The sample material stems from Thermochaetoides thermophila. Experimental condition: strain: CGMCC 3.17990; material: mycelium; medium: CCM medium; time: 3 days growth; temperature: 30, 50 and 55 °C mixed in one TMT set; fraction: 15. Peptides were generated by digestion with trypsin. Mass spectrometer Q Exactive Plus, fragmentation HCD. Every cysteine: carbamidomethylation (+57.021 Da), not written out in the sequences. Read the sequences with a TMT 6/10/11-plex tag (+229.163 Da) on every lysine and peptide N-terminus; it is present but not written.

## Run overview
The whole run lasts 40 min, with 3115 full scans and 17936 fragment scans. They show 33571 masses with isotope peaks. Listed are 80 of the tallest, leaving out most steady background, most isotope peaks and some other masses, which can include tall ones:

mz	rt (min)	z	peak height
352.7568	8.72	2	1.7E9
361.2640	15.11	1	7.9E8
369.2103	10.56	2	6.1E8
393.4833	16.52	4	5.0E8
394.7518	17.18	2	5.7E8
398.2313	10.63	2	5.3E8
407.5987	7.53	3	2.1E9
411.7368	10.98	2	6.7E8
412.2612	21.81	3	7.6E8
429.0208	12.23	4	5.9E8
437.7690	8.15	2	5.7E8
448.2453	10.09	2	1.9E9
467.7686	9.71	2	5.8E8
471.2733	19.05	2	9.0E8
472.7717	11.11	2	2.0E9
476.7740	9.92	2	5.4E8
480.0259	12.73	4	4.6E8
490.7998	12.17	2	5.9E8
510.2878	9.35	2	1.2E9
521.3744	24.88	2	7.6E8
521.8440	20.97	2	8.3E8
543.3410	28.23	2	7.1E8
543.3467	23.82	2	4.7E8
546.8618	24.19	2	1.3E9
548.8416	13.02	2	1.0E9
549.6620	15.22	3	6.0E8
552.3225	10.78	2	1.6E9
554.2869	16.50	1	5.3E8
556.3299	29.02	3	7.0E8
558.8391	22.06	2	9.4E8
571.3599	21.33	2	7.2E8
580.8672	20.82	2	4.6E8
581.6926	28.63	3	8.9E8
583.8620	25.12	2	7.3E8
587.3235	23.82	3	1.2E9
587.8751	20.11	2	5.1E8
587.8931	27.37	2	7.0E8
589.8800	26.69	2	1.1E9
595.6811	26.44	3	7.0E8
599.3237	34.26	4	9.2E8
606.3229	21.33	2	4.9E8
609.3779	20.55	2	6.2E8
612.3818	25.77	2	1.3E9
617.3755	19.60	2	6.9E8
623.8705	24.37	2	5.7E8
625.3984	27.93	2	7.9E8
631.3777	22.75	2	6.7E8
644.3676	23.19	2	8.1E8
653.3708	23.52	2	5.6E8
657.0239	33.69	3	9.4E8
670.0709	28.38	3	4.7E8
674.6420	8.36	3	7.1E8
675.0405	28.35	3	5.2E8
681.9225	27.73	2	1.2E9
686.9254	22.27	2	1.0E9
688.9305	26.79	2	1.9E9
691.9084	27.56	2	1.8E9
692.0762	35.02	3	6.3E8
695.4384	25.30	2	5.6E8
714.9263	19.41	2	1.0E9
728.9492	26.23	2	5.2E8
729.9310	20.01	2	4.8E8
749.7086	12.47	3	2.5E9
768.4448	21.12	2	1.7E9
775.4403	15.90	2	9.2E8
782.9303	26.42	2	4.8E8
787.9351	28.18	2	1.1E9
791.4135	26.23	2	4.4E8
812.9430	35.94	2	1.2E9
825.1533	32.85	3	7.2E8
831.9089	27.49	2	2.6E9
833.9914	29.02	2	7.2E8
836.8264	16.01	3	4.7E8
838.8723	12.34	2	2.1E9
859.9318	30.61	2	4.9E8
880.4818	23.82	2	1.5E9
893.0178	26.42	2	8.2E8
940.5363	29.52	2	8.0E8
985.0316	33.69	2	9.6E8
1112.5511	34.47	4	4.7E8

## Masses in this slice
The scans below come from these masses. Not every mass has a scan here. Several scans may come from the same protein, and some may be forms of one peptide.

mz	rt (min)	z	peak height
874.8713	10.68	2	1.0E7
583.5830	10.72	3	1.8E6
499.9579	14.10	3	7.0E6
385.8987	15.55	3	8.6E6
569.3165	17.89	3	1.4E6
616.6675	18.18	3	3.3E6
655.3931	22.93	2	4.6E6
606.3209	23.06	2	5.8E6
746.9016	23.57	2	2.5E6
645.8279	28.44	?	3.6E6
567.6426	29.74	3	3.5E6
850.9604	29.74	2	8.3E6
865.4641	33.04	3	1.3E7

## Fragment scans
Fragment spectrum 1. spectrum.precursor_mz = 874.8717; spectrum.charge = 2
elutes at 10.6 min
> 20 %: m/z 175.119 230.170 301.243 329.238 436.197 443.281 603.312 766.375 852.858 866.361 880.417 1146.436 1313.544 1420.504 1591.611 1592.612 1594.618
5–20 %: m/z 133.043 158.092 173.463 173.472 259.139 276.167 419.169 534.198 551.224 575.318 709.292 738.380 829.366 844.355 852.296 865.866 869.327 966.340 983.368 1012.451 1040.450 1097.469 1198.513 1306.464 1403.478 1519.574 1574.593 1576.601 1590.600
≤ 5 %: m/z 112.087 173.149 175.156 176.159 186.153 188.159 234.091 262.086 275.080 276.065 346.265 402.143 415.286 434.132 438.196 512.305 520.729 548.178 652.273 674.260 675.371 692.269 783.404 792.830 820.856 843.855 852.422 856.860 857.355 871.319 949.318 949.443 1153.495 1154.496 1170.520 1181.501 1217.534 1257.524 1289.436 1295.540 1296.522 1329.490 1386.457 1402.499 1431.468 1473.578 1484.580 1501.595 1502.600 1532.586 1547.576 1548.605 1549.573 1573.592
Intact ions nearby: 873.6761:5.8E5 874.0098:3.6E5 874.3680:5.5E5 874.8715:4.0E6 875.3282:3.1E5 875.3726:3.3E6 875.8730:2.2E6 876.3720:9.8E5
Top hit: VNCYNCGTDCTR (prob. 99%)
Protein: Uncharacterized protein (CTHT_0034160, G0S647, Chaetomium thermophilum)
Peaks accounted for: immonium R-NH3 112.087, immonium C(cam) 133.043, y1-NH3 158.092, y1 175.119, tag ion 230.170, internal-CT-CO 234.091, y2-NH3 259.139, internal-CT 262.086, internal-NC 275.080, internal-DC 276.065, y2 276.167, a1 301.243, b1 329.238, a2 415.286, y3-NH3 419.169, internal-CGTD 434.132, y3 436.197, b2 443.281, y4-NH3 534.198, y4 551.224, a3 575.318, b3 603.312, y5 652.273, y6-NH3 692.269, y6 709.292, a4 738.380, b4 766.375, y7-NH3 852.296, a5 852.422, prec-H2O^2+ 865.866, prec-NH3^2+ 866.361, y7 869.327, b5 880.417, y8-NH3 966.340, y8 983.368, a6 1012.451, b6 1040.450, b7 1097.469, y9 1146.436, a8 1170.520, b8-NH3 1181.501, b8 1198.513, y10-NH3 1289.436, b9-H2O 1295.540, b9-NH3 1296.522, y10 1306.464, b9 1313.544, y11-H2O 1402.499, y11-NH3 1403.478, y11 1420.504, b10 1473.578

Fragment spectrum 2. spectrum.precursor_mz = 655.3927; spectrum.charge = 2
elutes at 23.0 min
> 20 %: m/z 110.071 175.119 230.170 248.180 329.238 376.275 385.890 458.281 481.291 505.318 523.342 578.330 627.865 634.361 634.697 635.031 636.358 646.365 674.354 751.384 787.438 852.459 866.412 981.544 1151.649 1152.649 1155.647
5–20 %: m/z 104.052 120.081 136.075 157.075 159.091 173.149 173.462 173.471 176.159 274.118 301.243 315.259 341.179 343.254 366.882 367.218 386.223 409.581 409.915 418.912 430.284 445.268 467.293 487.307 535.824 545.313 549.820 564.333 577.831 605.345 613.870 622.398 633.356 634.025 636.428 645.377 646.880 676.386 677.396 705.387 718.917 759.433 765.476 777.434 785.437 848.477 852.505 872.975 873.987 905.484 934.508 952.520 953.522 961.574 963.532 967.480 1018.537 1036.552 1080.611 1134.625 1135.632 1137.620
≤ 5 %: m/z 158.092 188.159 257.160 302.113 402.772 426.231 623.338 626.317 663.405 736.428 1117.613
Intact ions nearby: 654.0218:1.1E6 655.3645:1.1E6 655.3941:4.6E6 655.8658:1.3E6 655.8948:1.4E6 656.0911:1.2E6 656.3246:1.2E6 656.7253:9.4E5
Top hit: VESEIFK (prob. 99%)
Protein: Cytosolic Fe-S cluster assembling factor nbp35-like protein (NBP35, G0S3W2, Chaetomium thermophilum)
Peaks accounted for: immonium F 120.081, tag ion 230.170, a1 301.243, b1 329.238, y1 376.275, a2 430.284, b2 458.281, y2 523.342, b3 545.313, y3 636.428, prec-NH3^2+ 646.880, b4 674.354, y4 765.476, b5 787.438, y5 852.505, b6 934.508, y6-H2O 963.532, y6 981.544
Probable co-eluting peptide: LDFATATSVR, 2+, precursor 655.37. Ions: y1 175.119, b3 605.345, b4 676.386, y7 705.387, b5 777.434, y8 852.459, y9 967.480, b8 1036.552

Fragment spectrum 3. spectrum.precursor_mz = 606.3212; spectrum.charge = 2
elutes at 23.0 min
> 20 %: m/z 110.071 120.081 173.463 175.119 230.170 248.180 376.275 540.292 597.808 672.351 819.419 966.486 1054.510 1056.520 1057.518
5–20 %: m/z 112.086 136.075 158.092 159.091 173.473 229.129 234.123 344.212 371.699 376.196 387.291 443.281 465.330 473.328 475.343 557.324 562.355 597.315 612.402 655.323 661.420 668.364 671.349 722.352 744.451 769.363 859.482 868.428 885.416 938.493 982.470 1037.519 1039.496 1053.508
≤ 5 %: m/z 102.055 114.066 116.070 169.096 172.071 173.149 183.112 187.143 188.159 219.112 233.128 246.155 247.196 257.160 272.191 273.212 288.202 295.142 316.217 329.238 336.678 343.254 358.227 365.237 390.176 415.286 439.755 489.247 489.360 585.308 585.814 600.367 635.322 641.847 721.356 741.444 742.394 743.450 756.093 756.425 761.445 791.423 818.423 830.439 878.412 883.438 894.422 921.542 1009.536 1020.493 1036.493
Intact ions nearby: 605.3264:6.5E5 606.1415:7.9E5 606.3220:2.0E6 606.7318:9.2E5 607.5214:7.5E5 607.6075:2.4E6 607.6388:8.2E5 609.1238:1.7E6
Top hit: NVNDFFAR (prob. 99%)
Protein: Serine/threonine-protein kinase RIO1 (CTHT_0021480, G0S3J5, Chaetomium thermophilum)
Peaks accounted for: immonium R-NH3 112.086, immonium F 120.081, y1-NH3 158.092, y1 175.119, internal-FA 219.112, y2-NH3 229.129, tag ion 230.170, y2 246.155, internal-FF 295.142, a1 316.217, b1 344.212, y3-NH3 376.196, a2 415.286, b2 443.281, y4 540.292, b3 557.324, prec-H2O^2+ 597.315, prec-NH3^2+ 597.808, y5 655.323, b4 672.351, y6 769.363, a5 791.423, b5 819.419, y7 868.428, a6 938.493, b6 966.486, a7 1009.536, b7-NH3 1020.493, b7 1037.519

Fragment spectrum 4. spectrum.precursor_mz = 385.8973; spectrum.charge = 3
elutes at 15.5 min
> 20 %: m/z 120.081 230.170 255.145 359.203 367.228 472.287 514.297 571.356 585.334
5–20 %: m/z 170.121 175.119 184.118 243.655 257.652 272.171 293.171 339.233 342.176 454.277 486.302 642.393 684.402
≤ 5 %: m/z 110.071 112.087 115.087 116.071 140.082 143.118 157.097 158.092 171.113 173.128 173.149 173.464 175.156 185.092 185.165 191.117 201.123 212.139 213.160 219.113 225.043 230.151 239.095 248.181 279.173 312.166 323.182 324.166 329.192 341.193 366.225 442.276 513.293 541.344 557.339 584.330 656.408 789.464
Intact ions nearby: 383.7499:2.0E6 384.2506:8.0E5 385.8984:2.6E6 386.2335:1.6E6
Top hit: HFAVLSPR (prob. 99%)
Protein: Large ribosomal subunit protein mL40 (CTHT_0031280, G0S4K0, Chaetomium thermophilum)
Peaks accounted for: immonium H 110.071, immonium R-NH3 112.087, immonium F 120.081, internal-AV-CO 143.118, internal-SP-CO 157.097, y1-NH3 158.092, internal-AV 171.113, internal-LS-CO 173.128, y1 175.119, b1^2+ 184.118, internal-SP 185.092, internal-VL-CO 185.165, internal-FA-CO 191.117, internal-LS 201.123, internal-VL 213.160, internal-FA 219.113, tag ion 230.170, y2-NH3 255.145, b2^2+ 257.652, y2 272.171, b3^2+ 293.171, a1 339.233, y3-H2O 341.193, y3-NH3 342.176, y3 359.203, b1 367.228, y4-H2O 454.277, y4 472.287, a2 486.302, b2 514.297, a3 557.339, y5 571.356, b3 585.334, y6 642.393, a4 656.408, b4 684.402, y7 789.464

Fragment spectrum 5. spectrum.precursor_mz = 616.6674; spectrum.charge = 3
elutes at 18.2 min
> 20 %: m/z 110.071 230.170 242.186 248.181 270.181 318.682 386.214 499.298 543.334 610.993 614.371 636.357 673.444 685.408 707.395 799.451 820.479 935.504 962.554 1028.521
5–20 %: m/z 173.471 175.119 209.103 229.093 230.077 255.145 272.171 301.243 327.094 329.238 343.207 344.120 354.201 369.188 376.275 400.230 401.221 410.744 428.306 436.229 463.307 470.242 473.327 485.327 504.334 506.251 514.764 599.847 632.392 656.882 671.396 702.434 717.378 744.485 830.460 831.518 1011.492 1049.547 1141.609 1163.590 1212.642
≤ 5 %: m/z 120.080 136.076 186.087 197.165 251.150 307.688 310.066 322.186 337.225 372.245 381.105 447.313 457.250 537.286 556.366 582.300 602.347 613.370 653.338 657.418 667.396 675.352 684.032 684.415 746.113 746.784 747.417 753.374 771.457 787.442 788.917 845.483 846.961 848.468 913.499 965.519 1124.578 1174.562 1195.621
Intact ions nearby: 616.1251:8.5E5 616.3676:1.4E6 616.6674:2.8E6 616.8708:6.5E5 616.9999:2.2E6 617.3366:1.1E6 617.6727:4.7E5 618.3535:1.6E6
Top hit: VVDAANNDIAHLNPR (prob. 99%)
Protein: Putative leucine-rich protein (CTHT_0044910, G0S984, Chaetomium thermophilum)
Peaks accounted for: immonium H 110.071, y1 175.119, internal-AN 186.087, internal-AH 209.103, internal-NN 229.093, internal-ND 230.077, tag ion 230.170, internal-HL 251.150, y2-NH3 255.145, y2 272.171, a1 301.243, y5^2+ 318.682, internal-IAH 322.186, b1 329.238, internal-NND 344.120, y6^2+ 354.201, y3-NH3 369.188, y3 386.214, y7^2+ 410.744, b2 428.306, internal-AHLN 436.229, y4 499.298, b3 543.334, y10^2+ 582.300, prec-NH3^3+ 610.993, b4 614.371, y5 636.357, y12^2+ 653.338, b5-H2O 667.396, b11^2+ 675.352, b5 685.408, y6 707.395, a6 771.457, b13^2+ 788.917, b6 799.451, y7 820.479, b7 913.499, y8 935.504, b8-NH3 1011.492, b8 1028.521, y9 1049.547, b9-NH3 1124.578, b9 1141.609, y10 1163.590, b10-NH3 1195.621, b10 1212.642

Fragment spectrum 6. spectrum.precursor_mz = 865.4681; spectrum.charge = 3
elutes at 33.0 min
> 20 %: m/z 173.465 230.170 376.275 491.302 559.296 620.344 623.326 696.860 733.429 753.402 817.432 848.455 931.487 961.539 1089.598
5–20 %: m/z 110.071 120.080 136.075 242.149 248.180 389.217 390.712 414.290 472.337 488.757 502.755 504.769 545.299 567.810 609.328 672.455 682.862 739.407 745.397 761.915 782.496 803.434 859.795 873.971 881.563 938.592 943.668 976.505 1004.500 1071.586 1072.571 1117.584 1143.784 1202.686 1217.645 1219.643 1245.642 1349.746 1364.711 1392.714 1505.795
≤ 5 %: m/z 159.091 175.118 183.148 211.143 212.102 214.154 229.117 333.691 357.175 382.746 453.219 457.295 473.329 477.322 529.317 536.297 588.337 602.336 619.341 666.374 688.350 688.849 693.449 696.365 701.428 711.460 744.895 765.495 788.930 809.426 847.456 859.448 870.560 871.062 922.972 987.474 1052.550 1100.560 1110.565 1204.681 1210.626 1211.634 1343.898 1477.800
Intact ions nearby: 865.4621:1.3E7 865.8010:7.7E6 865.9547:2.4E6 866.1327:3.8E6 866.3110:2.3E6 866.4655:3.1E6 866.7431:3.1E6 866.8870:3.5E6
Top hit: TREECVLQFLQLDIEDK (prob. 99%)
Protein: Uncharacterized protein (CTHT_0034160, G0S647, Chaetomium thermophilum)
Peaks accounted for: immonium F 120.080, internal-LQ-CO 214.154, internal-LD 229.117, tag ion 230.170, internal-LQ 242.149, internal-QLD 357.175, y1 376.275, internal-LQF 389.217, b5^2+ 453.219, y2 491.302, b6^2+ 502.755, y7-H2O^2+ 536.297, y7^2+ 545.299, b7^2+ 559.296, y3-H2O 602.336, y3 620.344, b8^2+ 623.326, y9-H2O^2+ 666.374, b9-NH3^2+ 688.350, b9-NH3^2+ isotope 688.849, b9^2+ 696.860, y4 733.429, y10^2+ 739.407, b10-NH3^2+ 744.895, b4 745.397, b10^2+ 753.402, b11^2+ 817.432, y5 848.455, prec-NH3^3+ 859.795, b12^2+ 873.971, b13-NH3^2+ 922.972, b13^2+ 931.487, y6 961.539, a6 976.505, b6-NH3 987.474, b6 1004.500, b15^2+ 1052.550, y7-H2O 1071.586, y7-NH3 1072.571, y7 1089.598, b7-NH3 1100.560, b7 1117.584, y8 1202.686, a8 1217.645, b8 1245.642, y9 1349.746, a9 1364.711, b9 1392.714, y10 1477.800, b10 1505.795

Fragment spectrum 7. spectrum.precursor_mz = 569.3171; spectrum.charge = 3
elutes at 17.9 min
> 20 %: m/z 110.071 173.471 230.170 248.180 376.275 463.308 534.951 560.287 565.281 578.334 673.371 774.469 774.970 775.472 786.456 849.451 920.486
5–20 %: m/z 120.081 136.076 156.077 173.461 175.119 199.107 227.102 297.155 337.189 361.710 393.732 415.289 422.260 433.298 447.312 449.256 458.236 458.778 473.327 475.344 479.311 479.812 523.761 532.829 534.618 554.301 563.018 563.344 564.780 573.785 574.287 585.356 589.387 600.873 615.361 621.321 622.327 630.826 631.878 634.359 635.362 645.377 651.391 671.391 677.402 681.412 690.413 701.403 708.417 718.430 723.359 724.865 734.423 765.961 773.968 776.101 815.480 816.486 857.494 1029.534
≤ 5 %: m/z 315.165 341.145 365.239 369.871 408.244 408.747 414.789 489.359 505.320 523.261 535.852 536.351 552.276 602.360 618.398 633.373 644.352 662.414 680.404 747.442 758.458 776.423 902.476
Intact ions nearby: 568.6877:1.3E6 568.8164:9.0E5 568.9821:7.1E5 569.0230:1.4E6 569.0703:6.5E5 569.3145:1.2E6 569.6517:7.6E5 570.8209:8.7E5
Top hit: DSQILAN[Deamidated]GVDSK (prob. 99%)
Protein: Putative ribosomal protein (CTHT_0026460, G0S6J7, Chaetomium thermophilum)
Peaks accounted for: tag ion 230.170, y1 376.275, y2 463.308, b3 560.287, y3 578.334, a4 645.377, b4 673.371, y4 677.402, y5 734.423, a5 758.458, b5 786.456, y6 849.451, b6 857.494, y7-H2O 902.476, y7 920.486, b8 1029.534

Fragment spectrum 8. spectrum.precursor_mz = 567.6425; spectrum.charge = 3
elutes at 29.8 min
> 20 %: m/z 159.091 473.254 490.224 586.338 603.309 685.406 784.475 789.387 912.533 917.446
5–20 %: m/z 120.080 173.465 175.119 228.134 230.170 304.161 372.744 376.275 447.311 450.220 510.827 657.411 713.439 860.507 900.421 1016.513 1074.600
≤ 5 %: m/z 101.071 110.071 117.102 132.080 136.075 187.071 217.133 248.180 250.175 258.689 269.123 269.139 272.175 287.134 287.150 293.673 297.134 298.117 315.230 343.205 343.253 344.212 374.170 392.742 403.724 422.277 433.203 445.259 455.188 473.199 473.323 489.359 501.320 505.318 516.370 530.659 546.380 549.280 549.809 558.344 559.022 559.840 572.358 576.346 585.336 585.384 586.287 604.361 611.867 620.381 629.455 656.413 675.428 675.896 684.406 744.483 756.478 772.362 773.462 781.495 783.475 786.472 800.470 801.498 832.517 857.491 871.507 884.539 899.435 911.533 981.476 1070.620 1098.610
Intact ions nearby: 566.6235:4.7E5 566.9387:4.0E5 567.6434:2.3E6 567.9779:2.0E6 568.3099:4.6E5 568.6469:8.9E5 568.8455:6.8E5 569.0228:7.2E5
Top hit: NELVVQWIGEER (prob. 99%)
Protein: Beta-mannosidase B (CTHT_0073870, G0SHY9, Chaetomium thermophilum)
Peaks accounted for: immonium Q 101.071, immonium W 159.091, y1 175.119, internal-GE 187.071, internal-VQ 228.134, tag ion 230.170, y2-NH3 287.134, y2 304.161, b1 344.212, y3 433.203, a2 445.259, y7-H2O^2+ 450.220, y4-NH3 473.199, b2 473.254, y4 490.224, a3 558.344, y5-NH3 586.287, b3 586.338, y5 603.309, a4 657.411, b4 685.406, a5 756.478, y6-NH3 772.362, b5 784.475, y6 789.387, a6 884.539, y7-H2O 899.435, y7-NH3 900.421, b6 912.533, y7 917.446, y8 1016.513, a7 1070.620, b7 1098.610

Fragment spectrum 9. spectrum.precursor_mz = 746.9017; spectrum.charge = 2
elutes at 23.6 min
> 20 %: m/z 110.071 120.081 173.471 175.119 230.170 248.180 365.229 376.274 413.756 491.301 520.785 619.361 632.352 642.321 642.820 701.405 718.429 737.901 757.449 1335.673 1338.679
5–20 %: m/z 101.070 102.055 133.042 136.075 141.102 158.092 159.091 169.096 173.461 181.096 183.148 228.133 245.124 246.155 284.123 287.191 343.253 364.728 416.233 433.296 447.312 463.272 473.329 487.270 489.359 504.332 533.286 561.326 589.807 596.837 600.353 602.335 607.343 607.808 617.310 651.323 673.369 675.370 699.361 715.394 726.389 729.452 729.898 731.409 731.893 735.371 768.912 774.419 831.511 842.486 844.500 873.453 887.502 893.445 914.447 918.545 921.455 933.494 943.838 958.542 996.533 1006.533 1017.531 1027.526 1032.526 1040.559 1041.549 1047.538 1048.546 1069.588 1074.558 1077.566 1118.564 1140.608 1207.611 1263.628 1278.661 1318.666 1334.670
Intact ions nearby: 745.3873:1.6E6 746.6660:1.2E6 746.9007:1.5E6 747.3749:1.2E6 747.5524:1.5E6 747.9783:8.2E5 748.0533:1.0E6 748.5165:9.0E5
Top hit: GEALSSLCALSR (prob. 90%)
Protein: DNA mismatch repair protein pms1-like protein (CTHT_0034200, G0S651, Chaetomium thermophilum)
Peaks accounted for: immonium E 102.055, immonium C(cam) 133.042, y1-NH3 158.092, y1 175.119, tag ion 230.170, y2-NH3 245.124, b1 287.191, b2 416.233, b3 487.270, b4 600.353, prec-H2O^2+ 737.901, b6 774.419, b7 887.502, y8 893.445, y9 1006.533, b8 1047.538, y10 1077.566, b9 1118.564

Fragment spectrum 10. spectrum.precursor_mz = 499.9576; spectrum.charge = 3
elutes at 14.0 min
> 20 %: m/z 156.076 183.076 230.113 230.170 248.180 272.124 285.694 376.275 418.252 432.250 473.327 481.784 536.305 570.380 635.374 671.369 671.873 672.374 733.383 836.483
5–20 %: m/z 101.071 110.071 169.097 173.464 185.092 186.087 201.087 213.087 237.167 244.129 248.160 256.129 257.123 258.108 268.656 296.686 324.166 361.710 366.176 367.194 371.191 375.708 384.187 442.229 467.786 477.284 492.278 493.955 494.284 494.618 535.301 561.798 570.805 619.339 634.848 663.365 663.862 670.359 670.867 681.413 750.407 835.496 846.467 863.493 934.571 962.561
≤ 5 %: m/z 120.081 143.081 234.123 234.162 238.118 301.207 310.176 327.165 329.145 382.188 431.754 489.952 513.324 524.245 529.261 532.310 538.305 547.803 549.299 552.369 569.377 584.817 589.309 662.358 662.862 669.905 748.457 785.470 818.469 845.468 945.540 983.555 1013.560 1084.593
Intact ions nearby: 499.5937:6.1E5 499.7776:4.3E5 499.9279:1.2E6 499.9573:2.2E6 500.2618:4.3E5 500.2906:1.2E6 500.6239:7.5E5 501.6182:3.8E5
Top hit: RYSNLVCK (prob. 99%)
Protein: Putative ribosomal protein (CTHT_0026460, G0S6J7, Chaetomium thermophilum)
Peaks accounted for: tag ion 230.170, y2^2+ 268.656, b3-NH3^2+ 310.176, b4-NH3^2+ 367.194, b4^2+ 375.708, y1 376.275, y5^2+ 431.754, b5^2+ 432.250, b6^2+ 481.784, prec-H2O^3+ 493.955, prec-NH3^3+ 494.284, prec-NH3^3+ isotope 494.618, b2-NH3 532.310, y2 536.305, b7^2+ 561.798, b3-NH3 619.339, y3 635.374, b4-NH3 733.383, y4 748.457, b4 750.407, a5 835.496, b5-NH3 846.467, b5 863.493, a6 934.571, b6-NH3 945.540, b6 962.561

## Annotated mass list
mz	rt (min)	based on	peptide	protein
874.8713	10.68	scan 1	VNCYNCGTDCTR	Uncharacterized protein (G0S647)
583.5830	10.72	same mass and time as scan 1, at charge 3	VNCYNCGTDCTR	Uncharacterized protein (G0S647)
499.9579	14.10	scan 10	RYSNLVCK	Putative ribosomal protein (G0S6J7)
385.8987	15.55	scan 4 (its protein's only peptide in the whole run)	HFAVLSPR	Large ribosomal subunit protein mL40 (G0S4K0) (rests on one peptide)
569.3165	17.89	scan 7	DSQILAN[Deamidated]GVDSK	Putative ribosomal protein (G0S6J7)
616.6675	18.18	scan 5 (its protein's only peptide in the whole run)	VVDAANNDIAHLNPR	Putative leucine-rich protein (G0S984) (rests on one peptide)
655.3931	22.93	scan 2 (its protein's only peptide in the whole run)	VESEIFK	NBP35 (rests on one peptide)
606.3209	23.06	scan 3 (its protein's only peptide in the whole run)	NVNDFFAR	CTHT_0021480 (rests on one peptide)
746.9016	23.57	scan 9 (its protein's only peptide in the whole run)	GEALSSLCALSR	DNA mismatch repair protein pms1-like protein (G0S651) (rests on one peptide)
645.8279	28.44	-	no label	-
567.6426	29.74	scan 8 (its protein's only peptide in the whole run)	NELVVQWIGEER	Beta-mannosidase B (G0SHY9) (rests on one peptide)
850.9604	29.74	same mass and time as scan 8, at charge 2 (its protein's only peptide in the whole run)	NELVVQWIGEER	Beta-mannosidase B (G0SHY9) (rests on one peptide)
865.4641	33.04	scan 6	TREECVLQFLQLDIEDK	Uncharacterized protein (G0S647)

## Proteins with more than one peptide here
- Scans 1 and 6: 2 peptides of Uncharacterized protein (CTHT_0034160, G0S647, Chaetomium thermophilum). These scans cover residues 318-329 and 414-430 of its 686 residues.
- Scans 7 and 10: 2 peptides of Putative ribosomal protein (CTHT_0026460, G0S6J7, Chaetomium thermophilum). These scans cover residues 41-48 and 97-108 of its 156 residues.